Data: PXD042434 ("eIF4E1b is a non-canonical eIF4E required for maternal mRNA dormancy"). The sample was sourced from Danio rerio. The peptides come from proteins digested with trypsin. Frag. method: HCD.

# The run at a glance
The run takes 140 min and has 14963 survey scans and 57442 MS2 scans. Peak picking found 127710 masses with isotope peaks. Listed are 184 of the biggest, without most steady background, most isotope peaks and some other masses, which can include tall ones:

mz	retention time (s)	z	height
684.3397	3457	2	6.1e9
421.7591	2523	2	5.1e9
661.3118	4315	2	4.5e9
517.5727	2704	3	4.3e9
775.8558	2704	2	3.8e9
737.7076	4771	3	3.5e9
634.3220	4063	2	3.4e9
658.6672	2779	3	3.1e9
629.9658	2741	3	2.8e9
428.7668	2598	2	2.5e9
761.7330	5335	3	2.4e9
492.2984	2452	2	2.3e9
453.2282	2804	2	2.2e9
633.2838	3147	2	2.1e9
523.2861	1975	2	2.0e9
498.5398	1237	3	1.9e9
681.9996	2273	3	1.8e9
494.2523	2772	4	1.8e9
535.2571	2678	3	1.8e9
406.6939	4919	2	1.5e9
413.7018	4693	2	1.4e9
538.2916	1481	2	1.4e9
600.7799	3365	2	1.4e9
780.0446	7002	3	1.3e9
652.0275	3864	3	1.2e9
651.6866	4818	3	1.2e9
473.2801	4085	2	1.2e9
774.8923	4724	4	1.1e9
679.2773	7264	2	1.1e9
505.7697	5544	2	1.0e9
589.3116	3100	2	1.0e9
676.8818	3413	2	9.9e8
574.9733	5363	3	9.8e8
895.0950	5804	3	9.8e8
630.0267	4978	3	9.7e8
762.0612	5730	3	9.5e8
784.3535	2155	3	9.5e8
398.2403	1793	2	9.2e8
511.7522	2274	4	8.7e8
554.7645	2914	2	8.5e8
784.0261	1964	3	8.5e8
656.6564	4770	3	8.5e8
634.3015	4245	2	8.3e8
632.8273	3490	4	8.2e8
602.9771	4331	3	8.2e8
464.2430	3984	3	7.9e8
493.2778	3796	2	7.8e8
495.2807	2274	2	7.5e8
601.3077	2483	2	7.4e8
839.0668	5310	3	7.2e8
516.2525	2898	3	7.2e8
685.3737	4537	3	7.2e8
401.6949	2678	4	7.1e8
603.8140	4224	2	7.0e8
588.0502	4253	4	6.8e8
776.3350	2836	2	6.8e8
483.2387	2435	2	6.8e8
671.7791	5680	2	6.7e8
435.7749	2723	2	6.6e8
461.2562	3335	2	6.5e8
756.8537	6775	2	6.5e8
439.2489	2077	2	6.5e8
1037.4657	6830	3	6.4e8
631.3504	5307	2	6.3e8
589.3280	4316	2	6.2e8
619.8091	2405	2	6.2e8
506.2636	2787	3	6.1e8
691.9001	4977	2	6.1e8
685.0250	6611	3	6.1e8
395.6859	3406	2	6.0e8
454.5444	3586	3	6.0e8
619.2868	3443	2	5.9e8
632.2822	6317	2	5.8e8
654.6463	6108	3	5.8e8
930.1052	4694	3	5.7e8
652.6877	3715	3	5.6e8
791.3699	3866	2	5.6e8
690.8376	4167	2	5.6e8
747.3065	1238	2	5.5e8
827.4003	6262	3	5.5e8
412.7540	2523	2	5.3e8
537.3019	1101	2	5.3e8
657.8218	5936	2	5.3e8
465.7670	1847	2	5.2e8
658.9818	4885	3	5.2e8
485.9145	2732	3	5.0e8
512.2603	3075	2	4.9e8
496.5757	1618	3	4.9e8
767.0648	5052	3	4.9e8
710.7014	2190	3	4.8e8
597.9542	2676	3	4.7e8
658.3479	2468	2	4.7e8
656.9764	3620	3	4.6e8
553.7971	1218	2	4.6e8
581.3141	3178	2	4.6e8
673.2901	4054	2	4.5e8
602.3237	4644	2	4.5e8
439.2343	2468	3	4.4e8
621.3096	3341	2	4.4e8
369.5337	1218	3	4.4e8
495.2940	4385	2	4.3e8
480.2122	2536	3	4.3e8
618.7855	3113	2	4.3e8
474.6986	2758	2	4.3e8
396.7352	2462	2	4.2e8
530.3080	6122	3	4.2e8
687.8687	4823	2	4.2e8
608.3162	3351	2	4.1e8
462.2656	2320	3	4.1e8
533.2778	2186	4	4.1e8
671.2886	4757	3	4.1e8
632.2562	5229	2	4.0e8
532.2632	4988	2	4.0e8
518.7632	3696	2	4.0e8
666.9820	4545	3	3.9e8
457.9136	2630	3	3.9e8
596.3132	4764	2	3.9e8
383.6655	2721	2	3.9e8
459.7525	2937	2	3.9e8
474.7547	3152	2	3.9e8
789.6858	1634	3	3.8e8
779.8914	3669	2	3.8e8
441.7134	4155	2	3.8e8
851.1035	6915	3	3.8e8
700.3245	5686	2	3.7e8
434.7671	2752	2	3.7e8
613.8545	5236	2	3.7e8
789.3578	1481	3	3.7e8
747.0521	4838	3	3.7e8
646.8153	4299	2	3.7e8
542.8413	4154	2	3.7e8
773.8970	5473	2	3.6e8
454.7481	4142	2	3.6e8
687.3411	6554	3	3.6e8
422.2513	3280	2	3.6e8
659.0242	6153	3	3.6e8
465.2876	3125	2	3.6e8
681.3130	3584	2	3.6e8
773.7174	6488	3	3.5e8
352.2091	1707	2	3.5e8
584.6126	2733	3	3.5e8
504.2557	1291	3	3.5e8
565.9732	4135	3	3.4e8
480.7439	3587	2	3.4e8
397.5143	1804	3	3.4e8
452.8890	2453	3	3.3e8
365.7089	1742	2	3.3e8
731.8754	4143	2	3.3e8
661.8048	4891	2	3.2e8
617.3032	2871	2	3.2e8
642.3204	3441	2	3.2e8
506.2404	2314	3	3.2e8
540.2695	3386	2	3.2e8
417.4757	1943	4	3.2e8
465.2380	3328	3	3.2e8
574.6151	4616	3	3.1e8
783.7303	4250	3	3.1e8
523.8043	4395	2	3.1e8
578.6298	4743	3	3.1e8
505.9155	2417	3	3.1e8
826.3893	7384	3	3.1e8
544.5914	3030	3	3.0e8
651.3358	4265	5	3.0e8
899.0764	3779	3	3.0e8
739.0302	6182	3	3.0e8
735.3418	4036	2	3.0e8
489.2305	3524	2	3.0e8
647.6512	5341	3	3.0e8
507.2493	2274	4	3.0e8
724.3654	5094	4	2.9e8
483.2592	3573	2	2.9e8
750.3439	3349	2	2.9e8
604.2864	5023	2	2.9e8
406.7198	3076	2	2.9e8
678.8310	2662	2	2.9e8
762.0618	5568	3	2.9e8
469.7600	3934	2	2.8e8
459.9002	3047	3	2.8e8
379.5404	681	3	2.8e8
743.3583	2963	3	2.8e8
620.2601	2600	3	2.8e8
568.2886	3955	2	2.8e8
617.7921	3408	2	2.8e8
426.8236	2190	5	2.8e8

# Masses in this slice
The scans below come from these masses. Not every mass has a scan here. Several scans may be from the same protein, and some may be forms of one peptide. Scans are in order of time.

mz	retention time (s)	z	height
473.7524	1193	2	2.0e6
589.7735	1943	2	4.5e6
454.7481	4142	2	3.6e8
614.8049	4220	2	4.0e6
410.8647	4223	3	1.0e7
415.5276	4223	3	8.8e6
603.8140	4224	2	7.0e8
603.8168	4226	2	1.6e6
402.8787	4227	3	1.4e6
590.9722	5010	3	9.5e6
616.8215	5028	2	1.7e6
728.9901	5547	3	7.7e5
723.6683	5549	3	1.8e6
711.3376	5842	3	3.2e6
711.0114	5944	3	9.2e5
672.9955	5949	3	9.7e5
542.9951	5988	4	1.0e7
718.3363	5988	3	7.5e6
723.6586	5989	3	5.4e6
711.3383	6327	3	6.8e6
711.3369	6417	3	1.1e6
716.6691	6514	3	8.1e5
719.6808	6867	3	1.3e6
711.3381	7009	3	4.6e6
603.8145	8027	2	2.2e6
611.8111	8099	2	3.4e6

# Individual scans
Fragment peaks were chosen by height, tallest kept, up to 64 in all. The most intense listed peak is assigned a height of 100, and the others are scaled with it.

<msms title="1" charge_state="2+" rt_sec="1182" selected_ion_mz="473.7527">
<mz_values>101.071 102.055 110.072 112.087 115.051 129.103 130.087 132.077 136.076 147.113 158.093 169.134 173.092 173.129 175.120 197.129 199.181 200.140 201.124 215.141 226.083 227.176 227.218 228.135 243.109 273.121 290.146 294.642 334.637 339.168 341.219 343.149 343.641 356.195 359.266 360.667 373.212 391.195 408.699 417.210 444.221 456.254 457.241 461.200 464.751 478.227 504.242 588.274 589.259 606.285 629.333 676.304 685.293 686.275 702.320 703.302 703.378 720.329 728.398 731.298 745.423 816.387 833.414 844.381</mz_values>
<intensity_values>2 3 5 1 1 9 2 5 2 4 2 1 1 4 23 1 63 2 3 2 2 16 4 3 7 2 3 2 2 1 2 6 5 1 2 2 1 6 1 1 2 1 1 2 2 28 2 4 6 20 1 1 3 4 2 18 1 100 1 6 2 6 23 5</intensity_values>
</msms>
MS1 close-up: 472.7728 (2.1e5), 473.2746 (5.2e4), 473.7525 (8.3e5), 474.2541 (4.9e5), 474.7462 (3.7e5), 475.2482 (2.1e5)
Potential peptides:
* LLNQSTDR, near certain
Source protein: Myosin-9 isoform X1 (myh9b, A0AC58J082)
Annotation: 175.12: y1 | 290.15: y2 | 391.20: y3 | 478.23: y4 | 606.29: y5 | 720.33: y6 | 360.67: y6^2 | 833.41: y7 | 417.21: y7^2 | 227.18: b2 | 341.22: b3 | 158.09: y1-NH3 | 273.12: y2-NH3 | 461.20: y4-NH3 | 588.27: y5-H2O | 589.26: y5-NH3 | 294.64: y5-H2O^2 | 702.32: y6-H2O | 703.30: y6-NH3 | 816.39: y7-NH3 | 408.70: y7-NH3^2 | 199.18: a2 | 464.75: parent-H2O^2 | 200.14: internal LN-CO | 228.14: internal LN | 243.11: internal NQ | 356.20: internal LNQ | 101.07: Q immonium | 112.09: R-NH3 immonium

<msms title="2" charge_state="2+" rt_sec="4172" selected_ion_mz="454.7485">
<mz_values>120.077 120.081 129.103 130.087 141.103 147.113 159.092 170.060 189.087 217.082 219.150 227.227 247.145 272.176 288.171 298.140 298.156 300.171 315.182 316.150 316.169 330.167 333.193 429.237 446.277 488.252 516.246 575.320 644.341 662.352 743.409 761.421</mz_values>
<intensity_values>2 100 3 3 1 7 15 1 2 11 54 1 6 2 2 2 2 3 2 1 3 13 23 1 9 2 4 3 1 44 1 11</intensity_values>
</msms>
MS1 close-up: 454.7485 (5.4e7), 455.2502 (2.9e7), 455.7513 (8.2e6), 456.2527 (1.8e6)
Potential peptides:
* FVSELWK, near certain
Source protein: Myosin-9 isoform X1 (myh9b, A0AC58J082)
Annotation: 147.11: y1 | 333.19: y2 | 446.28: y3 | 575.32: y4 | 662.35: y5 | 761.42: y6 | 247.15: b2 | 129.10: y1-H2O | 130.09: y1-NH3 | 315.18: y2-H2O | 644.34: y5-H2O | 743.41: y6-H2O | 316.17: b3-H2O | 219.15: a2 | 189.09: internal SE-CO | 217.08: internal SE | 272.18: internal LW-CO | 298.14: internal VSE-H2O | 300.17: internal LW | 316.15: internal VSE | 330.17: internal SEL | 429.24: internal VSEL | 516.25: internal SELW | 120.08: F immonium | 159.09: W immonium

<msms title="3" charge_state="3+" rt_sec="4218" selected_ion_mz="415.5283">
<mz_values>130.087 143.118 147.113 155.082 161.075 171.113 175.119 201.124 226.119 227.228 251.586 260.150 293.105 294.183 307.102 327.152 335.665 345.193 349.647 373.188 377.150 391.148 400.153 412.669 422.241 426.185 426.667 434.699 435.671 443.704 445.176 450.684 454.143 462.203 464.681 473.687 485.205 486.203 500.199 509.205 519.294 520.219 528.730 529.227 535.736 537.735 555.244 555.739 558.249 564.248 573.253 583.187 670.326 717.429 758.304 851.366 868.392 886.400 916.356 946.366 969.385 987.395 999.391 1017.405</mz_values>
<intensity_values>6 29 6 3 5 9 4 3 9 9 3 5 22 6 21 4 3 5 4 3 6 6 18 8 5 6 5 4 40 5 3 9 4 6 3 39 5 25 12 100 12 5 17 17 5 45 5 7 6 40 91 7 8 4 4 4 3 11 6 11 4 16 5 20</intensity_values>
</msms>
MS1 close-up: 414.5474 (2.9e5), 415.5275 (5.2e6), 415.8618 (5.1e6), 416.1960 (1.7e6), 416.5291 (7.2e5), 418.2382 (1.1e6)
Potential peptides: unassigned

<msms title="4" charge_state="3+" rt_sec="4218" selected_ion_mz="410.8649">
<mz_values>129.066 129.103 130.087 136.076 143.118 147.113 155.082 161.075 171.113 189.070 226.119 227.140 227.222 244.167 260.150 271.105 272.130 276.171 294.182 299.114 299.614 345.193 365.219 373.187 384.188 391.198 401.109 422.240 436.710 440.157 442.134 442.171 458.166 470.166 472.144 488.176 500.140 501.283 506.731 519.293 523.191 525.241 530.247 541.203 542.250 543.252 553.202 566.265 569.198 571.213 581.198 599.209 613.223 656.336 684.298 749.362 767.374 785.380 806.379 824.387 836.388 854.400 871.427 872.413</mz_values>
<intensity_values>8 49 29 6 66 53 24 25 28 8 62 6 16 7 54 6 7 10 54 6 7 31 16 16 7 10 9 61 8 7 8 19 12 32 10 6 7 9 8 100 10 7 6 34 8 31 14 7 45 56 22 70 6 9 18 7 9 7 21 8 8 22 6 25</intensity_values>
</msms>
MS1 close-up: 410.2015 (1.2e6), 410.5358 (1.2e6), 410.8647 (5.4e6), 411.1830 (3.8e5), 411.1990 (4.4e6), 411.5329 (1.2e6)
Potential peptides:
* VAGMSELPGAFK with an aluminium ion in place of three protons (+23.958 Da) (unlocalised), very likely
Source protein: Myosin-9 isoform X1 (myh9b, A0AC58J082)
Annotation: 147.11: y1 | 294.18: y2 | 365.22: y3 | 422.24: y4 | 519.29: y5 | 260.15: y5^2 | 785.38: y7 | 872.41: y8 | 436.71: y8^2 | 566.27: y11^2 | 171.11: b2 | 599.21: b6 | 129.10: y1-H2O | 130.09: y1-NH3 | 276.17: y2-H2O | 767.37: y7-H2O | 384.19: y7-H2O^2 | 854.40: y8-H2O | 581.20: b6-H2O | 143.12: a2 | 571.21: a6 | 129.07: internal AG | 155.08: internal PG | 161.08: internal GM-CO | 189.07: internal GM | 226.12: internal PGA | 373.19: internal PGAF

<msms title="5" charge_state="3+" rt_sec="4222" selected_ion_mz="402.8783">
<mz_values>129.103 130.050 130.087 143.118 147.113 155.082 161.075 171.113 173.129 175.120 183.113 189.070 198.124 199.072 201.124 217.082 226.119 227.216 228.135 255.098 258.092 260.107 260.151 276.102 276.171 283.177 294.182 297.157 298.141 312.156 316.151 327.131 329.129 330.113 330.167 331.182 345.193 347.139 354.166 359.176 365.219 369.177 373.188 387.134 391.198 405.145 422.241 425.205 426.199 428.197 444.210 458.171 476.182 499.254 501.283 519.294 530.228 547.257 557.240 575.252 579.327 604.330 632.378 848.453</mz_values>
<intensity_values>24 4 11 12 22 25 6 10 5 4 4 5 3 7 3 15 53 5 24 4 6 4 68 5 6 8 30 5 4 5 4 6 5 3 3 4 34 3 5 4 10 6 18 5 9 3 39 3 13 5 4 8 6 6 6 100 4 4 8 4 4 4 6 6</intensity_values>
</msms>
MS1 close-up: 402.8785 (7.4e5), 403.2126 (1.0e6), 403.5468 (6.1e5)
Compared with scan 4, this peptide measures about 23.96 Da lighter. Shared peaks include scan 4's b2, y1, y2, y3, y4, y5 and y5^2. Moved by the same mass: scan 4's b6 to 575.25, y8 to 848.45.
Potential peptides:
* VAGMSELPGAFK, near certain
Source protein: Myosin-9 isoform X1 (myh9b, A0AC58J082)
Annotation: 147.11: y1 | 294.18: y2 | 365.22: y3 | 183.11: y3^2 | 422.24: y4 | 519.29: y5 | 260.15: y5^2 | 632.38: y6 | 848.45: y8 | 171.11: b2 | 228.14: b3 | 359.18: b4 | 575.25: b6 | 129.10: y1-H2O | 130.09: y1-NH3 | 276.17: y2-H2O | 428.20: b5-H2O | 557.24: b6-H2O | 143.12: a2 | 331.18: a4 | 547.26: a6 | 155.08: internal PG | 161.08: internal GM-CO | 189.07: internal GM | 199.07: internal SE-H2O | 217.08: internal SE | 226.12: internal PGA | 258.09: internal GMS-H2O | 260.11: internal AGM | 276.10: internal GMS | 312.16: internal SEL-H2O | 330.17: internal SEL | 347.14: internal AGMS | 373.19: internal PGAF | 405.15: internal GMSE

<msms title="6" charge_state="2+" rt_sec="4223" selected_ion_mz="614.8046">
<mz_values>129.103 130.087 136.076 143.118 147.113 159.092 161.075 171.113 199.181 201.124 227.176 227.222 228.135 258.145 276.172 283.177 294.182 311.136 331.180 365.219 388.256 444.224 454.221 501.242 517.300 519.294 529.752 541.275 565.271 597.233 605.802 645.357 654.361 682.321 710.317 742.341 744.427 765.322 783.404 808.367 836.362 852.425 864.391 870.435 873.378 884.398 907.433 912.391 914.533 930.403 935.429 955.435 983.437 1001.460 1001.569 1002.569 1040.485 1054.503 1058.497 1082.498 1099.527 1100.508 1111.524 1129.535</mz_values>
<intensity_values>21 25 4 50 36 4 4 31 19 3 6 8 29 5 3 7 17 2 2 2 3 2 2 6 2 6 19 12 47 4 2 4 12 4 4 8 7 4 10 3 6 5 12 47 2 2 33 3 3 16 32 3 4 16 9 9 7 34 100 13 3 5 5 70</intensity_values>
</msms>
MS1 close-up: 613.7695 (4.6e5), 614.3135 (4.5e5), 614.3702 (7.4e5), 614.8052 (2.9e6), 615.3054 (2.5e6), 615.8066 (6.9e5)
Against scan 5, the neutral mass is about 21.98 Da heavier. The peaks in common include that scan's b2, b3, y1, y2, y3 and y5. Moved by the same mass: that scan's b6 to 597.23, y8 to 870.44.
Potential peptides:
* VAGMSELPGAFK with a sodium ion in place of a proton (+21.982 Da); the site is not settled, very likely
Source protein: Myosin-9 isoform X1 (myh9b, A0AC58J082)
Annotation: 147.11: y1 | 294.18: y2 | 365.22: y3 | 519.29: y5 | 783.40: y7 | 870.44: y8 | 501.24: y9^2 | 1058.50: y10 | 529.75: y10^2 | 1129.54: y11 | 565.27: y11^2 | 171.11: b2 | 228.14: b3 | 597.23: b6 | 710.32: b7 | 864.39: b9 | 935.43: b10 | 1082.50: b11 | 129.10: y1-H2O | 130.09: y1-NH3 | 276.17: y2-H2O | 852.43: y8-H2O | 1040.49: y10-H2O | 1111.52: y11-H2O | 143.12: a2 | 682.32: a7 | 907.43: a10 | 1054.50: a11 | 605.80: parent-H2O^2

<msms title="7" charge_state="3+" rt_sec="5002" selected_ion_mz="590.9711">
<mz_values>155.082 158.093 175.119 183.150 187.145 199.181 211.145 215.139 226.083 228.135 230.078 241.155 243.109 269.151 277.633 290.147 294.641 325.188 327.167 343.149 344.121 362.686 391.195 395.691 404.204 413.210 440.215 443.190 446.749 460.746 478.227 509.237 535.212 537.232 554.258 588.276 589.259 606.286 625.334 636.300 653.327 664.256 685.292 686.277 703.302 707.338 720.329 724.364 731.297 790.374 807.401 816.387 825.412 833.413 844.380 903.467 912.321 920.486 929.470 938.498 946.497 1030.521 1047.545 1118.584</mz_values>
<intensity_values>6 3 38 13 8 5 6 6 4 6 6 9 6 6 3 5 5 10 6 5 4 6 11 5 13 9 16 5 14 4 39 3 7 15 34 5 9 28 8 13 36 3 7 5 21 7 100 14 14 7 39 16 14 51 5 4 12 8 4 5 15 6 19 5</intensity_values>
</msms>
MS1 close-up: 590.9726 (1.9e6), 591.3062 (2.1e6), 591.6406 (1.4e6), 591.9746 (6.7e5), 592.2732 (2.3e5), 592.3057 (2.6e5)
Against scan 1, this peptide measures about 824.40 Da heavier. Shared peaks include scan 1's y1, y2, y3, y4, y5, y6 and y7.
Potential peptides:
* PLNDNVATLLNQSTDR, near certain
Source protein: Myosin-9 isoform X1 (myh9b, A0AC58J082)
Annotation: 175.12: y1 | 290.15: y2 | 391.20: y3 | 478.23: y4 | 606.29: y5 | 720.33: y6 | 833.41: y7 | 946.50: y8 | 1047.55: y9 | 1118.58: y10 | 211.15: b2 | 325.19: b3 | 440.22: b4 | 554.26: b5 | 653.33: b6 | 724.36: b7 | 825.41: b8 | 938.50: b9 | 158.09: y1-NH3 | 588.28: y5-H2O | 589.26: y5-NH3 | 294.64: y5-H2O^2 | 703.30: y6-NH3 | 816.39: y7-NH3 | 929.47: y8-NH3 | 1030.52: y9-NH3 | 537.23: b5-NH3 | 636.30: b6-NH3 | 707.34: b7-NH3 | 807.40: b8-H2O | 920.49: b9-H2O | 183.15: a2 | 625.33: a6 | 187.15: internal TL-CO | 215.14: internal TL | 228.14: internal LN | 230.08: internal ND | 243.11: internal NQ | 344.12: internal NDN | 443.19: internal NDNV

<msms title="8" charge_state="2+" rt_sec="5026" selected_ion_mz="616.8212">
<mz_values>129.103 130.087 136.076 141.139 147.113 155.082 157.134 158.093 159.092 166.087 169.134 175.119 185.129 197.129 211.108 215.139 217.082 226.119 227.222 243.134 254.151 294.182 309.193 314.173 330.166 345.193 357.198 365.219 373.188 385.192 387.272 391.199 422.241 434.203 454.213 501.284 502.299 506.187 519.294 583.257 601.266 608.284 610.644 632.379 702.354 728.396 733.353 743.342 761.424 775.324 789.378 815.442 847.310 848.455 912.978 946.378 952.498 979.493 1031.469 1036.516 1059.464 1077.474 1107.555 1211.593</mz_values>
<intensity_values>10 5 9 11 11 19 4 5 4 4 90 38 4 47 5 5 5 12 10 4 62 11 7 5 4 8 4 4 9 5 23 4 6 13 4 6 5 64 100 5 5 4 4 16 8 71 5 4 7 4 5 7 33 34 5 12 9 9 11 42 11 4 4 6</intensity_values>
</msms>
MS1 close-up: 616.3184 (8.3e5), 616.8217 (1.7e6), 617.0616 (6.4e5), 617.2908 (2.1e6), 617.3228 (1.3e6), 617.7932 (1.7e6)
Relative to scan 5, the neutral mass is about 26.01 Da heavier. Shared peaks include scan 5's y1, y2, y3, y4, y5, y6 and y8. Moved by the same mass: scan 5's b2 to 197.13, b3 to 254.15, b4 to 385.19, b6 to 601.27.
Potential peptides:
* [Delta:H(2)C(2)]-VAGMSELPGAFK, very likely
Source protein: Myosin-9 isoform X1 (myh9b, A0AC58J082)
Annotation: 147.11: y1 | 294.18: y2 | 365.22: y3 | 422.24: y4 | 519.29: y5 | 632.38: y6 | 761.42: y7 | 848.46: y8 | 979.49: y9 | 1036.52: y10 | 1107.56: y11 | 197.13: b2 | 254.15: b3 | 385.19: b4 | 601.27: b6 | 129.10: y1-H2O | 130.09: y1-NH3 | 454.21: b5-H2O | 583.26: b6-H2O | 169.13: a2 | 357.20: a4 | 155.08: internal PG | 215.14: internal EL-CO | 217.08: internal SE | 226.12: internal PGA | 243.13: internal EL | 330.17: internal SEL | 373.19: internal PGAF

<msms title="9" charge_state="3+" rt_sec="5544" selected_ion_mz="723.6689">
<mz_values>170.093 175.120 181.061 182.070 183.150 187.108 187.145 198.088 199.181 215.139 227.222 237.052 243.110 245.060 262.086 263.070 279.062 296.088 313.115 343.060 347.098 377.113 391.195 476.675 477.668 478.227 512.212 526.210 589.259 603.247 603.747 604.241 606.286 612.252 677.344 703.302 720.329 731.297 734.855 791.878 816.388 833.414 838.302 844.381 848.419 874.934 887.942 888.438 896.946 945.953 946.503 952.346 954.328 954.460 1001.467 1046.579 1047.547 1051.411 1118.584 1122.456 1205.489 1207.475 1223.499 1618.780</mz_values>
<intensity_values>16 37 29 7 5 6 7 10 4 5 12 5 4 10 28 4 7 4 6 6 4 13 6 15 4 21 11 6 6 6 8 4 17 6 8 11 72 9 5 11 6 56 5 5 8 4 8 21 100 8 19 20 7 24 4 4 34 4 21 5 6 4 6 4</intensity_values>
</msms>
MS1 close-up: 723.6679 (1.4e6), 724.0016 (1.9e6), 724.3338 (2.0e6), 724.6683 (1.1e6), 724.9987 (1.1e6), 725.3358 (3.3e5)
Compared with scan 7, the neutral mass is about 398.09 Da heavier. Shared peaks include that scan's y3, y4, y5, y6, y7, y8, y9 and y10. Shifted by that mass: that scan's b4 to 838.30 (b7 here), b5 to 952.35 (b8 here), b6 to 1051.41 (b9 here), b7 to 1122.46 (b10 here), b8 to 1223.50 (b11 here).
Potential peptides:
* NM[Oxidation]DPLNDNVATLLNQSTDR and a sodium ion in place of a proton (+21.982 Da), position not fixed by the fragments, very likely
Source protein: Myosin-9 isoform X1 (myh9b, A0AC58J082)
Annotation: 175.12: y1 | 391.20: y3 | 478.23: y4 | 606.29: y5 | 720.33: y6 | 833.41: y7 | 946.50: y8 | 1047.55: y9 | 1118.58: y10 | 734.86: y13^2 | 791.88: y14^2 | 848.42: y15^2 | 896.95: y16^2 | 954.46: y17^2 | 262.09: b2 | 377.11: b3 | 838.30: b7 | 952.35: b8 | 1051.41: b9 | 1122.46: b10 | 1223.50: b11 | 589.26: y5-NH3 | 703.30: y6-NH3 | 816.39: y7-NH3 | 887.94: y16-H2O^2 | 888.44: y16-NH3^2 | 945.95: y17-NH3^2 | 198.09: b2-CH4SO | 245.06: b2-NH3 | 313.12: b3-CH4SO | 1205.49: b11-H2O | 187.15: internal TL-CO | 215.14: internal TL | 243.11: internal NQ | 263.07: internal M[Oxidation]D

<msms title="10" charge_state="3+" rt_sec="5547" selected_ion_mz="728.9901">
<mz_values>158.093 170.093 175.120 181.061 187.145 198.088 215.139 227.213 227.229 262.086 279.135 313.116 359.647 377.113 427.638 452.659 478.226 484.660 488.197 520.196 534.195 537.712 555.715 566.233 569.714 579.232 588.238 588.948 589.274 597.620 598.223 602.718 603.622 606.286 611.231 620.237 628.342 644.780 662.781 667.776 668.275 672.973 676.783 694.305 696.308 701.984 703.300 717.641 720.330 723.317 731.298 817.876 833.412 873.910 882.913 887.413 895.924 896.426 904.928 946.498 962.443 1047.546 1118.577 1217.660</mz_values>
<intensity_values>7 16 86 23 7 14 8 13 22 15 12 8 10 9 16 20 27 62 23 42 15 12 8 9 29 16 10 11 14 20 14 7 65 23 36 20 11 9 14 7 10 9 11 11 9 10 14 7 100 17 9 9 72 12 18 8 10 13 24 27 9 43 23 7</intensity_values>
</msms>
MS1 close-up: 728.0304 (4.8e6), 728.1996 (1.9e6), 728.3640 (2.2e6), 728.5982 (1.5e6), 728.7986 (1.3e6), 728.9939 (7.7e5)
Compared with scan 9, this peptide measures about 15.96 Da heavier. Recurring here: scan 9's y1, y4, y5, y6, y7, y8, y9 and y10. Shifted by that mass, divided by the ion's charge: scan 9's y16^2 to 904.93, y17^2 to 962.44.
Potential peptides:
* NM[Oxidation]DPLNDNVATLLNQSTDR + a calcium ion in place of two protons (+37.947 Da) (site open), very likely
Source protein: Myosin-9 isoform X1 (myh9b, A0AC58J082)
Annotation: 175.12: y1 | 478.23: y4 | 606.29: y5 | 720.33: y6 | 833.41: y7 | 946.50: y8 | 1047.55: y9 | 1118.58: y10 | 1217.66: y11 | 904.93: y16^2 | 603.62: y16^3 | 962.44: y17^2 | 262.09: b2 | 377.11: b3 | 158.09: y1-NH3 | 703.30: y6-NH3 | 895.92: y16-H2O^2 | 198.09: b2-CH4SO | 313.12: b3-CH4SO | 723.32: parent-NH3^3 | 187.15: internal TL-CO | 215.14: internal TL | 896.43: y16-H2O^2 M+1

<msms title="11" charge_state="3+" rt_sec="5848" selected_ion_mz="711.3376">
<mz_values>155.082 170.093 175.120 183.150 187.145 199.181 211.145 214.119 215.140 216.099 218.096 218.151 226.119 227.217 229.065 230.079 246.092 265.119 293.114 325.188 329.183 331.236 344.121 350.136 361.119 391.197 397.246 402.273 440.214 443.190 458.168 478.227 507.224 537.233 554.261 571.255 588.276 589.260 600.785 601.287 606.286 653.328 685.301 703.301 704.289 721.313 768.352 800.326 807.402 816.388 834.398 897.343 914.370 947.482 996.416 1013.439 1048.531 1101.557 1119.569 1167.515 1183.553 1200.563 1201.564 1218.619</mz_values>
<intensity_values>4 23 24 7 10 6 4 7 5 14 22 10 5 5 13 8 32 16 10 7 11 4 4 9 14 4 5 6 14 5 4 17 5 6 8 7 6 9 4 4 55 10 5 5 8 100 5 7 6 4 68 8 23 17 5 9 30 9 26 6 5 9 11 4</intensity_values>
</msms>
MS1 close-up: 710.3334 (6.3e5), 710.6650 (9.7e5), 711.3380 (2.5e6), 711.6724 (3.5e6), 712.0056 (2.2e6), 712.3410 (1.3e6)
Compared with scan 7, this peptide measures about 361.10 Da heavier. The peaks in common include scan 7's y1, y3, y4 and y5.
Potential peptides:
* NMDPLNDNVATLLN[Deamidated]QSTDR, near certain
Source protein: Myosin-9 isoform X1 (myh9b, A0AC58J082)
Annotation: 175.12: y1 | 391.20: y3 | 478.23: y4 | 606.29: y5 | 721.31: y6 | 834.40: y7 | 947.48: y8 | 1048.53: y9 | 1119.57: y10 | 246.09: b2 | 361.12: b3 | 458.17: b4 | 571.26: b5 | 685.30: b6 | 800.33: b7 | 914.37: b8 | 1013.44: b9 | 588.28: y5-H2O | 589.26: y5-NH3 | 703.30: y6-H2O | 704.29: y6-NH3 | 816.39: y7-H2O | 1101.56: y10-H2O | 229.07: b2-NH3 | 897.34: b8-NH3 | 996.42: b9-NH3 | 1167.52: b11-H2O | 218.10: a2 | 183.15: internal PL-CO | 187.15: internal TL-CO | 211.15: internal PL | 214.12: internal NV | 215.14: internal TL | 216.10: internal QS | 230.08: internal ND | 325.19: internal PLN | 344.12: internal NDN | 440.21: internal DPLN | 443.19: internal NDNV | 554.26: internal PLNDN | 653.33: internal PLNDNV

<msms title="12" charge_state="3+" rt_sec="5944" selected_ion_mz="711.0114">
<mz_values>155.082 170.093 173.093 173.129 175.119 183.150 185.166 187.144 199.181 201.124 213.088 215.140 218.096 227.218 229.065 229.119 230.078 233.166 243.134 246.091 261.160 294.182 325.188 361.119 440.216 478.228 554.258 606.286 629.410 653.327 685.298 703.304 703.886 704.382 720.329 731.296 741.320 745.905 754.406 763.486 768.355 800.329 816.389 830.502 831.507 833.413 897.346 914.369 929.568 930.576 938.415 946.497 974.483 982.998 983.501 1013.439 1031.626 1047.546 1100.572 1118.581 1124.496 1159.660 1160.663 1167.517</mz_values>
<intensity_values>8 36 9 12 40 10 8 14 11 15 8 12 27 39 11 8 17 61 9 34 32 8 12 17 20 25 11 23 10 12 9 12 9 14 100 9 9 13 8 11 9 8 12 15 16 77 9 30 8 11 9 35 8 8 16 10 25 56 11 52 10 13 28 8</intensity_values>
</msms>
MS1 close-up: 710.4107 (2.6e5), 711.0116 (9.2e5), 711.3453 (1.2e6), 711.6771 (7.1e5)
Relative to scan 11, the neutral mass is about 0.98 Da lighter. The peaks in common include scan 11's b3, b6, b7, b8, b9, y1, y4 and y5. Moved by the same mass: that scan's y6 to 720.33, y7 to 833.41, y8 to 946.50, y9 to 1047.55, y10 to 1118.58.
Potential peptides:
* NMDPLNDNVATLLNQSTDR, near certain
Source protein: Myosin-9 isoform X1 (myh9b, A0AC58J082)
Annotation: 175.12: y1 | 478.23: y4 | 606.29: y5 | 720.33: y6 | 833.41: y7 | 946.50: y8 | 1047.55: y9 | 1118.58: y10 | 246.09: b2 | 361.12: b3 | 685.30: b6 | 800.33: b7 | 914.37: b8 | 1013.44: b9 | 703.30: y6-NH3 | 816.39: y7-NH3 | 1100.57: y10-H2O | 229.07: b2-NH3 | 897.35: b8-NH3 | 1167.52: b11-H2O | 218.10: a2 | 155.08: internal AT-H2O | 173.09: internal AT | 187.14: internal TL-CO | 213.09: internal DP | 215.14: internal TL | 230.08: internal ND | 325.19: internal PLN | 440.22: internal DPLN | 554.26: internal PLNDN | 653.33: internal PLNDNV

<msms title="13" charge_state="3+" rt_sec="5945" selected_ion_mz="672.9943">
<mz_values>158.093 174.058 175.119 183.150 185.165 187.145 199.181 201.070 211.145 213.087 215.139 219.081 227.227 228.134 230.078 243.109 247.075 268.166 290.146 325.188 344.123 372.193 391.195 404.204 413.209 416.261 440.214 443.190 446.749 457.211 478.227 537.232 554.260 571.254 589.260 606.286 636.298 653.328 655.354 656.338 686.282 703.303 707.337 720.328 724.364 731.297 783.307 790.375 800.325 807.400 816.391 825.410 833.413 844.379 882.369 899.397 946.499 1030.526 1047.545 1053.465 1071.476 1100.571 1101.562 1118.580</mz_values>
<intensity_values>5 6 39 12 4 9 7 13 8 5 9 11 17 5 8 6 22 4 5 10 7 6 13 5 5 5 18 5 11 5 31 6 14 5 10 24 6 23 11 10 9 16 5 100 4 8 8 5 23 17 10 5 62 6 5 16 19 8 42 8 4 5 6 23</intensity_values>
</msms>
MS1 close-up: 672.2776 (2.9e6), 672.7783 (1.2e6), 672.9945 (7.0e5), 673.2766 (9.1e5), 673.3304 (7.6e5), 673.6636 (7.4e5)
Relative to scan 12, the neutral mass is about 114.05 Da lighter. Recurring here: that scan's y1, y4, y5, y6, y7, y8, y9 and y10. Shifted by that mass: that scan's b3 to 247.08 (b2 here), b6 to 571.25 (b5 here), b7 to 686.28 (b6 here), b8 to 800.33 (b7 here), b9 to 899.40 (b8 here).
Potential peptides:
* MDPLNDNVATLLNQSTDR, near certain
Source protein: Myosin-9 isoform X1 (myh9b, A0AC58J082)
Annotation: 175.12: y1 | 290.15: y2 | 391.20: y3 | 478.23: y4 | 606.29: y5 | 720.33: y6 | 833.41: y7 | 946.50: y8 | 1047.55: y9 | 1118.58: y10 | 247.08: b2 | 457.21: b4 | 571.25: b5 | 686.28: b6 | 800.33: b7 | 899.40: b8 | 1071.48: b10 | 158.09: y1-NH3 | 589.26: y5-NH3 | 703.30: y6-NH3 | 816.39: y7-NH3 | 1030.53: y9-NH3 | 1100.57: y10-H2O | 1101.56: y10-NH3 | 783.31: b7-NH3 | 882.37: b8-NH3 | 1053.47: b10-H2O | 219.08: a2 | 183.15: internal PL-CO | 187.15: internal TL-CO | 211.15: internal PL | 213.09: internal DP | 215.14: internal TL | 228.13: internal LN | 230.08: internal ND | 243.11: internal NQ | 325.19: internal PLN | 344.12: internal NDN | 440.21: internal DPLN | 443.19: internal NDNV | 554.26: internal PLNDN | 653.33: internal PLNDNV

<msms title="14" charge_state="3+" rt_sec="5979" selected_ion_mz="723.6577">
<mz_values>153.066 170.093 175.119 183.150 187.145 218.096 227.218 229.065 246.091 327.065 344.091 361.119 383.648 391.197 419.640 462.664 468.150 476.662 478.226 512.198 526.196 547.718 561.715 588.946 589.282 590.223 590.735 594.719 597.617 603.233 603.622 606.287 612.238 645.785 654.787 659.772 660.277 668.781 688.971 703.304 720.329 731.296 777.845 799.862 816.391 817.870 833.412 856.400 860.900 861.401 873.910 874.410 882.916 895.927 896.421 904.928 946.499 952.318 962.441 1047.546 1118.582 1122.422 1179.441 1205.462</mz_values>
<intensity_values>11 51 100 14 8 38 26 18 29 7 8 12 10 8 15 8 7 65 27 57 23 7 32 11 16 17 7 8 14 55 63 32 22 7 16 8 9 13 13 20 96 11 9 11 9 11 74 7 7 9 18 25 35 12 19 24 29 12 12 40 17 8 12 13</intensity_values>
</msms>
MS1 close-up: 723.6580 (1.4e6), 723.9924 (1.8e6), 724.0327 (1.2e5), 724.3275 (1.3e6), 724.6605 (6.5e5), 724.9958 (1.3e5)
Compared with scan 10, the neutral mass is about 16.00 Da lighter. Shared peaks include scan 10's y6, y7, y8, y9, y10, y16^2, y16^3 and y17^2. Shifted by that mass: scan 10's b2 to 246.09, b3 to 361.12.
Potential peptides:
* NMDPLNDNVATLLNQSTDR plus a calcium ion in place of two protons (+37.947 Da), site not determined, very likely
Source protein: Myosin-9 isoform X1 (myh9b, A0AC58J082)
Annotation: 175.12: y1 | 391.20: y3 | 478.23: y4 | 606.29: y5 | 720.33: y6 | 833.41: y7 | 946.50: y8 | 1047.55: y9 | 1118.58: y10 | 799.86: y14^2 | 856.40: y15^2 | 904.93: y16^2 | 603.62: y16^3 | 962.44: y17^2 | 246.09: b2 | 361.12: b3 | 952.32: b8 | 1122.42: b10 | 703.30: y6-NH3 | 816.39: y7-NH3 | 895.93: y16-H2O^2 | 896.42: y16-NH3^2 | 229.07: b2-NH3 | 344.09: b3-NH3 | 1205.46: b11-H2O | 218.10: a2

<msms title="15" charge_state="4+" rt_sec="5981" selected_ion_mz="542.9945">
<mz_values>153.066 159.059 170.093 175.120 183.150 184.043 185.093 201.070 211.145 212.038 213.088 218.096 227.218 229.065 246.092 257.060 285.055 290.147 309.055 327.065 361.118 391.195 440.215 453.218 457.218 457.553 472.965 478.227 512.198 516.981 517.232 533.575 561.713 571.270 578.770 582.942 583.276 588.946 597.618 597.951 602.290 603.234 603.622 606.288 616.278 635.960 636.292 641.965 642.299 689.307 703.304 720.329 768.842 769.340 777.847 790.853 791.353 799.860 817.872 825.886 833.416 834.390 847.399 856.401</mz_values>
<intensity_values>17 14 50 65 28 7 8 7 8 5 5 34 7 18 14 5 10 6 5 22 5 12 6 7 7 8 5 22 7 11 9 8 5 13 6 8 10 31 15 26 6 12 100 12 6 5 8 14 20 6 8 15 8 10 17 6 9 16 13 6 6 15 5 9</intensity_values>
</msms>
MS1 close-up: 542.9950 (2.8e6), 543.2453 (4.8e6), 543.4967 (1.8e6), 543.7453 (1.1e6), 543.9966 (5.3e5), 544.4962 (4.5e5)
The same neutral mass as scan 14, at another charge and at about the same time. Recurring here: that scan's y1, y3, y4, y5, y6, y7, y14^2 and y15^2.
Potential peptides:
* NMDPLNDNVATLLNQSTDR, carrying a calcium ion in place of two protons (+37.947 Da) at an undetermined site, very likely
Source protein: Myosin-9 isoform X1 (myh9b, A0AC58J082)
Annotation: 175.12: y1 | 290.15: y2 | 391.20: y3 | 478.23: y4 | 606.29: y5 | 720.33: y6 | 833.42: y7 | 799.86: y14^2 | 856.40: y15^2 | 246.09: b2 | 361.12: b3 | 703.30: y6-NH3 | 790.85: y14-H2O^2 | 791.35: y14-NH3^2 | 847.40: y15-H2O^2 | 229.07: b2-NH3 | 218.10: a2 | 440.22: internal DPLN

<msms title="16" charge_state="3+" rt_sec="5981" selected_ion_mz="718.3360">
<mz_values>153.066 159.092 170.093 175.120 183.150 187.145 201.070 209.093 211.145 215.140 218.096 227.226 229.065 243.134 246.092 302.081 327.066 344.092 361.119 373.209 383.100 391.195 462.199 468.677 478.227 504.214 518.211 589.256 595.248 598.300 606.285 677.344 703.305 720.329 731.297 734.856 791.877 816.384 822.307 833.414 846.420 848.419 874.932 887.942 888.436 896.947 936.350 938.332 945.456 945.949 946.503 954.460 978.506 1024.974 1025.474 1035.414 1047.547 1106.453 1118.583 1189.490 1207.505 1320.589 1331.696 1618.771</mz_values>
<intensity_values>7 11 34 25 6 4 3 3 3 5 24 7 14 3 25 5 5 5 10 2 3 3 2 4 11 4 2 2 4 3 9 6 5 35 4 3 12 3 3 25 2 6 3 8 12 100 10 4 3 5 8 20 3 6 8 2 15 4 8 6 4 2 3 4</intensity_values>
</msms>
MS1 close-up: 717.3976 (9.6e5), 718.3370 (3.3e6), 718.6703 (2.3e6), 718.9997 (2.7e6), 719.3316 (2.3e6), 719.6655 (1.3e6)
Against scan 9, the neutral mass is about 16.00 Da lighter. Shared peaks include that scan's y8, y9, y10, y13^2, y14^2, y15^2, y16^2 and y17^2. Shifted by that mass: that scan's b2 to 246.09, b3 to 361.12, b7 to 822.31, b8 to 936.35, b9 to 1035.41.
Potential peptides:
* NMDPLNDNVATLLNQSTDR + a sodium ion in place of a proton (+21.982 Da) (site open), very likely
Source protein: Myosin-9 isoform X1 (myh9b, A0AC58J082)
Annotation: 175.12: y1 | 391.20: y3 | 478.23: y4 | 606.29: y5 | 720.33: y6 | 833.41: y7 | 946.50: y8 | 1047.55: y9 | 1118.58: y10 | 1331.70: y12 | 734.86: y13^2 | 791.88: y14^2 | 848.42: y15^2 | 896.95: y16^2 | 598.30: y16^3 | 954.46: y17^2 | 246.09: b2 | 361.12: b3 | 822.31: b7 | 936.35: b8 | 1035.41: b9 | 1106.45: b10 | 1207.51: b11 | 1320.59: b12 | 589.26: y5-NH3 | 703.31: y6-NH3 | 816.38: y7-NH3 | 887.94: y16-H2O^2 | 888.44: y16-NH3^2 | 945.46: y17-H2O^2 | 945.95: y17-NH3^2 | 229.07: b2-NH3 | 344.09: b3-NH3 | 1189.49: b11-H2O | 218.10: a2 | 183.15: internal PL-CO | 187.15: internal TL-CO | 211.15: internal PL | 215.14: internal TL | 462.20: internal PLND[Cation:Na]

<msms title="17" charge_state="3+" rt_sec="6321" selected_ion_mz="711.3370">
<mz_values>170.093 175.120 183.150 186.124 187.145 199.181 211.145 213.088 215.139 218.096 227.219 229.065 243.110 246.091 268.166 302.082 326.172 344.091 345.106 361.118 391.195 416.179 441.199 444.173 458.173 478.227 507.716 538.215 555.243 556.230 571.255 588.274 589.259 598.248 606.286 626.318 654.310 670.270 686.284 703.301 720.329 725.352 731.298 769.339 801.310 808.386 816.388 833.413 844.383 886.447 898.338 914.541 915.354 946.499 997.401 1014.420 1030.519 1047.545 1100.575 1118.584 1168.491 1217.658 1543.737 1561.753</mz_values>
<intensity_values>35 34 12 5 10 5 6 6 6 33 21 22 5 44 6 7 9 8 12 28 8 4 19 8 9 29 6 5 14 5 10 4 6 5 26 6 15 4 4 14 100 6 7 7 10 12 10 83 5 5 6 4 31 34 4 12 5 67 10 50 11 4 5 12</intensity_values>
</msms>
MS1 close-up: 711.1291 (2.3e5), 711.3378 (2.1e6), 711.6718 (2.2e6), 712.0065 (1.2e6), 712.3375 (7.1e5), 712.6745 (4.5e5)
Same precursor as scan 11, but 8 min later. A modification may sit on another residue here, which would move the fragments between the two sites. Recurring here: that scan's b2, b3, b4, b5, y1, y3, y4 and y5.
Potential peptides:
* NMDPLN[Deamidated]DNVATLLNQSTDR, near certain
Source protein: Myosin-9 isoform X1 (myh9b, A0AC58J082)
Annotation: 175.12: y1 | 391.20: y3 | 478.23: y4 | 606.29: y5 | 720.33: y6 | 833.41: y7 | 946.50: y8 | 1047.55: y9 | 1118.58: y10 | 1217.66: y11 | 1561.75: y14 | 886.45: y16^2 | 246.09: b2 | 361.12: b3 | 458.17: b4 | 571.26: b5 | 686.28: b6 | 801.31: b7 | 915.35: b8 | 1014.42: b9 | 588.27: y5-H2O | 589.26: y5-NH3 | 703.30: y6-NH3 | 816.39: y7-NH3 | 1030.52: y9-NH3 | 1100.58: y10-H2O | 1543.74: y14-H2O | 229.07: b2-NH3 | 344.09: b3-NH3 | 997.40: b9-NH3 | 1168.49: b11-H2O | 218.10: a2 | 183.15: internal PL-CO | 187.15: internal TL-CO | 211.15: internal PL | 213.09: internal DP | 215.14: internal TL | 243.11: internal NQ | 326.17: internal DPL | 345.11: internal N[Deamidated]DN | 441.20: internal DPLN[Deamidated] | 444.17: internal N[Deamidated]DNV | 555.24: internal PLN[Deamidated]DN | 654.31: internal PLN[Deamidated]DNV

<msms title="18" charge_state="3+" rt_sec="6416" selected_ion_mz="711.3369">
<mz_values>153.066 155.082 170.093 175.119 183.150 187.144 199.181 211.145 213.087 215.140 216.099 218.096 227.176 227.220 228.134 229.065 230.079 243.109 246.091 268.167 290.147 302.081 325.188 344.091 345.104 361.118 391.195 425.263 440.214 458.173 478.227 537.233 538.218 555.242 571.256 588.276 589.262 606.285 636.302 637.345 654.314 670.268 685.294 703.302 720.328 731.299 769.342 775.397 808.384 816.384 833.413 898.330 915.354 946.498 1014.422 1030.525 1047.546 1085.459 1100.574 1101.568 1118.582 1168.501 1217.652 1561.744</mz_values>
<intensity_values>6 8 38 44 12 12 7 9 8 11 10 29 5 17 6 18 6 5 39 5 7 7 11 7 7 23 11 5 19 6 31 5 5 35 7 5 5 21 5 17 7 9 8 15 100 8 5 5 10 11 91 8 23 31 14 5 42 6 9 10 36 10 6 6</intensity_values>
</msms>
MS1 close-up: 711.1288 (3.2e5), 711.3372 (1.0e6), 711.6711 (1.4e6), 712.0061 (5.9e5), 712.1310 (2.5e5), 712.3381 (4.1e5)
The same precursor as scan 17, but 2 min later. A modification may sit on another residue here, which would move the fragments between the two sites. Shared peaks include that scan's y5, y6, y7, y8, y9, y10, y11 and y14.
Potential peptides:
* NMDPLNDN[Deamidated]VATLLNQSTDR, toss-up
* NMDPLN[Deamidated]DNVATLLNQSTDR, toss-up
These differ only in where the modification sits.
Source protein: Myosin-9 isoform X1 (myh9b, A0AC58J082)
Annotation (first sequence): 175.12: y1 | 290.15: y2 | 391.20: y3 | 478.23: y4 | 606.29: y5 | 720.33: y6 | 833.41: y7 | 946.50: y8 | 1047.55: y9 | 1118.58: y10 | 1217.65: y11 | 1561.74: y14 | 246.09: b2 | 361.12: b3 | 458.17: b4 | 571.26: b5 | 685.29: b6 | 915.35: b8 | 1014.42: b9 | 1085.46: b10 | 588.28: y5-H2O | 589.26: y5-NH3 | 703.30: y6-NH3 | 816.38: y7-NH3 | 1030.53: y9-NH3 | 1100.57: y10-H2O | 229.07: b2-NH3 | 344.09: b3-NH3 | 898.33: b8-NH3 | 1168.50: b11-H2O | 218.10: a2 | 183.15: internal PL-CO | 187.14: internal TL-CO | 199.18: internal LL-CO | 211.15: internal PL | 213.09: internal DP | 215.14: internal TL | 216.10: internal QS | 227.18: internal LL | 228.13: internal LN | 230.08: internal ND | 243.11: internal NQ | 325.19: internal PLN | 345.10: internal NDN[Deamidated] | 440.21: internal DPLN | 555.24: internal PLNDN[Deamidated] | 654.31: internal PLNDN[Deamidated]V | 1101.57: y10-H2O M+1

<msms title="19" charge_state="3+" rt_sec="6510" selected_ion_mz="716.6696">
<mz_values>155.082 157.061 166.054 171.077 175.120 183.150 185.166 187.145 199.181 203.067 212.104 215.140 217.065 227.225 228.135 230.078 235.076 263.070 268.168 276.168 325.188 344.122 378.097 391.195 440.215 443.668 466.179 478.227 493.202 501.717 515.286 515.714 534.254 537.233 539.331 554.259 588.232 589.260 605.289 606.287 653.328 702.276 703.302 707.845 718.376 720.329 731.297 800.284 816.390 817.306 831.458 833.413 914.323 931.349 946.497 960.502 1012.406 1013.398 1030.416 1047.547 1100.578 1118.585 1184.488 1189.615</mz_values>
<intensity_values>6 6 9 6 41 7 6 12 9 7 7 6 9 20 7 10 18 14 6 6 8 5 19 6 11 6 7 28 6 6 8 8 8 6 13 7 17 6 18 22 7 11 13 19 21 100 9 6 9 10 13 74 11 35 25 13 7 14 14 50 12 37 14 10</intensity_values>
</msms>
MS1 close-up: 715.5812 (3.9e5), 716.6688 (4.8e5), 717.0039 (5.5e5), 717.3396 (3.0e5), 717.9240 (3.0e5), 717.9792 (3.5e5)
Compared with scan 11, this peptide measures about 16.00 Da heavier. Recurring here: scan 11's y1, y3, y4 and y5.
Potential peptides:
* N[Deamidated]M[Oxidation]DPLNDNVATLLNQSTDR, near certain
Source protein: Myosin-9 isoform X1 (myh9b, A0AC58J082)
Annotation: 175.12: y1 | 391.20: y3 | 478.23: y4 | 606.29: y5 | 720.33: y6 | 833.41: y7 | 946.50: y8 | 1047.55: y9 | 1118.59: y10 | 263.07: b2 | 378.10: b3 | 588.23: b5 | 702.28: b6 | 817.31: b7 | 931.35: b8 | 1030.42: b9 | 589.26: y5-NH3 | 703.30: y6-NH3 | 816.39: y7-NH3 | 1100.58: y10-H2O | 800.28: b7-NH3 | 914.32: b8-NH3 | 1012.41: b9-H2O | 1013.40: b9-NH3 | 1184.49: b11-H2O | 235.08: a2 | 187.15: internal TL-CO | 215.14: internal TL | 228.14: internal LN | 230.08: internal ND | 325.19: internal PLN | 344.12: internal NDN | 440.22: internal DPLN | 554.26: internal PLNDN | 653.33: internal PLNDNV

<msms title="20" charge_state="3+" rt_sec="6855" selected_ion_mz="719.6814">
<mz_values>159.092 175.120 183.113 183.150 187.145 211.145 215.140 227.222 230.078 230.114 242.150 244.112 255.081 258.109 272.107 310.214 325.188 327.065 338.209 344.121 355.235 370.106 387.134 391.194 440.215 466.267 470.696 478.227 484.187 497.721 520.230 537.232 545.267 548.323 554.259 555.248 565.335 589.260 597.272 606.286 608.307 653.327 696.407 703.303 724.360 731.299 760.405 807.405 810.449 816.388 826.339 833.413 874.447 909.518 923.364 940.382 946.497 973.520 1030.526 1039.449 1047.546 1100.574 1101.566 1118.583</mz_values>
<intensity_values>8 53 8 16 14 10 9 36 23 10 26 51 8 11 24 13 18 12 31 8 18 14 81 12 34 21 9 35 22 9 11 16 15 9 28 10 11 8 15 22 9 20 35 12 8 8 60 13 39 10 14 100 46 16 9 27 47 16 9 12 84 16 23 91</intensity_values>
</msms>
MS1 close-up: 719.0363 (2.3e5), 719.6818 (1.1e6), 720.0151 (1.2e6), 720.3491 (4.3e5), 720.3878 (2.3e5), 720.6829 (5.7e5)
Against scan 12, the neutral mass is about 26.01 Da heavier. Shared peaks include that scan's y1, y4, y5, y7, y8, y9 and y10. Shifted by that mass: that scan's b2 to 272.11, b3 to 387.13, b7 to 826.34, b8 to 940.38, b9 to 1039.45.
Potential peptides:
* [Delta:H(2)C(2)]-NMDPLNDNVATLLNQSTDR, likely
Source protein: Myosin-9 isoform X1 (myh9b, A0AC58J082), if the peptide is right
Annotation: 175.12: y1 | 391.19: y3 | 478.23: y4 | 606.29: y5 | 833.41: y7 | 946.50: y8 | 1047.55: y9 | 1118.58: y10 | 272.11: b2 | 387.13: b3 | 484.19: b4 | 597.27: b5 | 826.34: b7 | 940.38: b8 | 1039.45: b9 | 589.26: y5-NH3 | 703.30: y6-NH3 | 816.39: y7-NH3 | 1030.53: y9-NH3 | 1100.57: y10-H2O | 1101.57: y10-NH3 | 255.08: b2-NH3 | 370.11: b3-NH3 | 923.36: b8-NH3 | 244.11: a2 | 183.15: internal PL-CO | 187.15: internal TL-CO | 211.15: internal PL | 215.14: internal TL | 230.08: internal ND | 325.19: internal PLN | 344.12: internal NDN | 440.22: internal DPLN | 554.26: internal PLNDN | 653.33: internal PLNDNV

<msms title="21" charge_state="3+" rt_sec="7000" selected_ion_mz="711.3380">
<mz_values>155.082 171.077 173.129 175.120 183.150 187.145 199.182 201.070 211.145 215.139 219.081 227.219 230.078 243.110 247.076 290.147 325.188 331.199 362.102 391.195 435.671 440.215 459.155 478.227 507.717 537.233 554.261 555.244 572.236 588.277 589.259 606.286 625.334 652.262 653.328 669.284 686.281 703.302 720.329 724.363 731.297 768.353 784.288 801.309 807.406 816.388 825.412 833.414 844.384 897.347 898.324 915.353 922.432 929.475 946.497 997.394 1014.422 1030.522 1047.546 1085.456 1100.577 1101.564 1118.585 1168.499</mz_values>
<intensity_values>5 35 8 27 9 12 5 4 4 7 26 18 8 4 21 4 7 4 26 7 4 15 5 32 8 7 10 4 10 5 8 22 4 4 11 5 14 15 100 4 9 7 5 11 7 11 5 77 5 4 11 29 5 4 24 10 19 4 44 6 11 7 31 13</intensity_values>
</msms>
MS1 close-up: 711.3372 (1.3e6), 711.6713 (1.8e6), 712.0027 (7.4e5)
The same precursor as scan 11, but 19 min later. A modification may sit on another residue here, which would move the fragments between the two sites. Recurring here: that scan's y1, y3, y4 and y5.
Potential peptides:
* N[Deamidated]MDPLNDNVATLLNQSTDR, near certain
Source protein: Myosin-9 isoform X1 (myh9b, A0AC58J082)
Annotation: 175.12: y1 | 290.15: y2 | 391.20: y3 | 478.23: y4 | 606.29: y5 | 720.33: y6 | 833.41: y7 | 946.50: y8 | 1047.55: y9 | 1118.59: y10 | 247.08: b2 | 362.10: b3 | 459.16: b4 | 572.24: b5 | 686.28: b6 | 801.31: b7 | 915.35: b8 | 1014.42: b9 | 1085.46: b10 | 588.28: y5-H2O | 589.26: y5-NH3 | 703.30: y6-NH3 | 816.39: y7-NH3 | 929.48: y8-NH3 | 1030.52: y9-NH3 | 1100.58: y10-H2O | 1101.56: y10-NH3 | 784.29: b7-NH3 | 897.35: b8-H2O | 898.32: b8-NH3 | 997.39: b9-NH3 | 1168.50: b11-H2O | 219.08: a2 | 183.15: internal PL-CO | 187.15: internal TL-CO | 211.15: internal PL | 215.14: internal TL | 230.08: internal ND | 243.11: internal NQ | 325.19: internal PLN | 440.22: internal DPLN | 554.26: internal PLNDN | 653.33: internal PLNDNV

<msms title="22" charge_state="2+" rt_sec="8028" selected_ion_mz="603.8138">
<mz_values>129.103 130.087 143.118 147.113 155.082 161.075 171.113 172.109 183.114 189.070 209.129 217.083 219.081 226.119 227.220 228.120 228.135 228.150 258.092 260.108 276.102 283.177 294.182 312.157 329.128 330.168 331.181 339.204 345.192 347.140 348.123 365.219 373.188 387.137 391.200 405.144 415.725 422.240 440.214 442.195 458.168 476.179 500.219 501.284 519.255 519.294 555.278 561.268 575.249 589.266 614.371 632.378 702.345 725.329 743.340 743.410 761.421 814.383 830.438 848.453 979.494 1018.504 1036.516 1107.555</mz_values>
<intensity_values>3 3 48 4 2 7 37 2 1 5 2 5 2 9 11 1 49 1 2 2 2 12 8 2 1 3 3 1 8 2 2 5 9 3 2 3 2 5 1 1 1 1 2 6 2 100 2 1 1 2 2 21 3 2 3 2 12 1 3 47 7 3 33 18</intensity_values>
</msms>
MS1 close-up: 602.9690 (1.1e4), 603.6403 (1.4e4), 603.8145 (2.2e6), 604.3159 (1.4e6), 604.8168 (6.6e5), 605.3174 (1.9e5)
Same neutral mass as scan 5, at another charge, but 63 min later. Shared peaks include that scan's b6, y1, y2, y3, y4, y5, y6 and y8.
Potential peptides:
* VAGMSELPGAFK, near certain
Source protein: Myosin-9 isoform X1 (myh9b, A0AC58J082)
Annotation: 147.11: y1 | 294.18: y2 | 365.22: y3 | 422.24: y4 | 519.29: y5 | 632.38: y6 | 761.42: y7 | 848.45: y8 | 979.49: y9 | 1036.52: y10 | 1107.56: y11 | 171.11: b2 | 228.14: b3 | 575.25: b6 | 129.10: y1-H2O | 130.09: y1-NH3 | 743.41: y7-H2O | 830.44: y8-H2O | 415.73: y8-H2O^2 | 1018.50: y10-H2O | 143.12: a2 | 155.08: internal PG | 161.08: internal GM-CO | 189.07: internal GM | 217.08: internal SE | 219.08: internal MS | 226.12: internal PGA | 258.09: internal GMS-H2O | 260.11: internal AGM | 276.10: internal GMS | 312.16: internal SEL-H2O | 330.17: internal SEL | 339.20: internal LPGA | 347.14: internal AGMS | 348.12: internal MSE | 373.19: internal PGAF | 405.14: internal GMSE

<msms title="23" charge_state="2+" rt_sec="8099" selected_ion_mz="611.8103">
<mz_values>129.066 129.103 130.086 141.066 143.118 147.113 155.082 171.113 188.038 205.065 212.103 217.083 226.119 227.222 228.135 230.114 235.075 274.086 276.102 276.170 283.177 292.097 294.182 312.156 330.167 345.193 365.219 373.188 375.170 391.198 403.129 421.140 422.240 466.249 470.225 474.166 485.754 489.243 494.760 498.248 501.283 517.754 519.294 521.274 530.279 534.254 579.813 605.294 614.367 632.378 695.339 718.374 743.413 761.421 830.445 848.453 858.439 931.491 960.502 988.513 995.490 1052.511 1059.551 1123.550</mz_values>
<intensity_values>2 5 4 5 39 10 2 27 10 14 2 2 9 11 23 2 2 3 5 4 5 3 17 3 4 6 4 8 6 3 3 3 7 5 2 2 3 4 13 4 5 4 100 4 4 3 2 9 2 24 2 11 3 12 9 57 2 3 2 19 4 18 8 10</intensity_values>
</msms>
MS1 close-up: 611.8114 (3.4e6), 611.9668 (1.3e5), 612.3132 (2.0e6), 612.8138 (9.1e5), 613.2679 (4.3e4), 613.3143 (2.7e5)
Compared with scan 5, this peptide measures about 15.99 Da heavier. The peaks in common include that scan's b3, y1, y2, y3, y4, y5, y6 and y8. Moved by the same mass: that scan's b4 to 375.17.
Potential peptides:
* VAGM[Oxidation]SELPGAFK, near certain
Source protein: Myosin-9 isoform X1 (myh9b, A0AC58J082)
Annotation: 147.11: y1 | 294.18: y2 | 365.22: y3 | 422.24: y4 | 519.29: y5 | 632.38: y6 | 761.42: y7 | 848.45: y8 | 995.49: y9 | 498.25: y9^2 | 1052.51: y10 | 1123.55: y11 | 171.11: b2 | 228.14: b3 | 375.17: b4 | 129.10: y1-H2O | 130.09: y1-NH3 | 276.17: y2-H2O | 743.41: y7-H2O | 830.45: y8-H2O | 931.49: y9-CH4SO | 466.25: y9-CH4SO^2 | 489.24: y9-H2O^2 | 988.51: y10-CH4SO | 517.75: y10-H2O^2 | 1059.55: y11-CH4SO | 143.12: a2 | 579.81: parent-CH4SO^2 | 129.07: internal AG | 155.08: internal PG | 205.07: internal GM[Oxidation] | 217.08: internal SE | 226.12: internal PGA | 235.08: internal M[Oxidation]S | 274.09: internal GM[Oxidation]S-H2O | 276.10: internal AGM[Oxidation] | 292.10: internal GM[Oxidation]S | 312.16: internal SEL-H2O | 330.17: internal SEL | 373.19: internal PGAF | 421.14: internal GM[Oxidation]SE

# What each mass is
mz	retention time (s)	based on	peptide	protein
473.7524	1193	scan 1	LLNQSTDR	myh9b
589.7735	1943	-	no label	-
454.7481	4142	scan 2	FVSELWK	myh9b
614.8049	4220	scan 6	VAGMSELPGAFK with a sodium ion in place of a proton (+21.982 Da) (unlocalised)	myh9b
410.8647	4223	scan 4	VAGMSELPGAFK and an aluminium ion in place of three protons (+23.958 Da), position not fixed by the fragments	myh9b
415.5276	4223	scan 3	no label	-
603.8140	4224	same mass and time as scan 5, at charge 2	VAGMSELPGAFK	myh9b
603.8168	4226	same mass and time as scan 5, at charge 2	VAGMSELPGAFK	myh9b
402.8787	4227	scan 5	VAGMSELPGAFK	myh9b
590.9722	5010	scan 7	PLNDNVATLLNQSTDR	myh9b
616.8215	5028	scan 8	[Delta:H(2)C(2)]-VAGMSELPGAFK	myh9b
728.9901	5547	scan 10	NM[Oxidation]DPLNDNVATLLNQSTDR + a calcium ion in place of two protons (+37.947 Da) (site open)	myh9b
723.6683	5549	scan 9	NM[Oxidation]DPLNDNVATLLNQSTDR with a sodium ion in place of a proton (+21.982 Da); the site is not settled	myh9b
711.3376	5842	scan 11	NMDPLNDNVATLLN[Deamidated]QSTDR	myh9b
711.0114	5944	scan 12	NMDPLNDNVATLLNQSTDR	myh9b
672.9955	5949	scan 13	MDPLNDNVATLLNQSTDR	myh9b
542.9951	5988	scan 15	NMDPLNDNVATLLNQSTDR and a calcium ion in place of two protons (+37.947 Da), position not fixed by the fragments	myh9b
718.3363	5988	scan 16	NMDPLNDNVATLLNQSTDR and a sodium ion in place of a proton (+21.982 Da), position not fixed by the fragments	myh9b
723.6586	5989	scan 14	NMDPLNDNVATLLNQSTDR plus a calcium ion in place of two protons (+37.947 Da), site not determined	myh9b
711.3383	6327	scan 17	NMDPLN[Deamidated]DNVATLLNQSTDR	myh9b
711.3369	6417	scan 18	NMDPLNDN[Deamidated]VATLLNQSTDR (site uncertain)	myh9b
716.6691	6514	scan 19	N[Deamidated]M[Oxidation]DPLNDNVATLLNQSTDR	myh9b
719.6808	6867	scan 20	[Delta:H(2)C(2)]-NMDPLNDNVATLLNQSTDR (uncertain)	myh9b, if the peptide is right
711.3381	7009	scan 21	N[Deamidated]MDPLNDNVATLLNQSTDR	myh9b
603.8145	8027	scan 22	VAGMSELPGAFK	myh9b
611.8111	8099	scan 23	VAGM[Oxidation]SELPGAFK	myh9b

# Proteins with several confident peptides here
- Scans 1, 2, 4, 5, 6, 7, 8, 9, 10, 11, 12, 13, 14, 15, 16, 17, 18, 19, 21, 22 and 23: 6 peptides of Myosin-9 isoform X1 (myh9b, A0AC58J082). These scans cover residues 593-618 and 629-640 of its 1960 residues. Scan 20 may belong here too.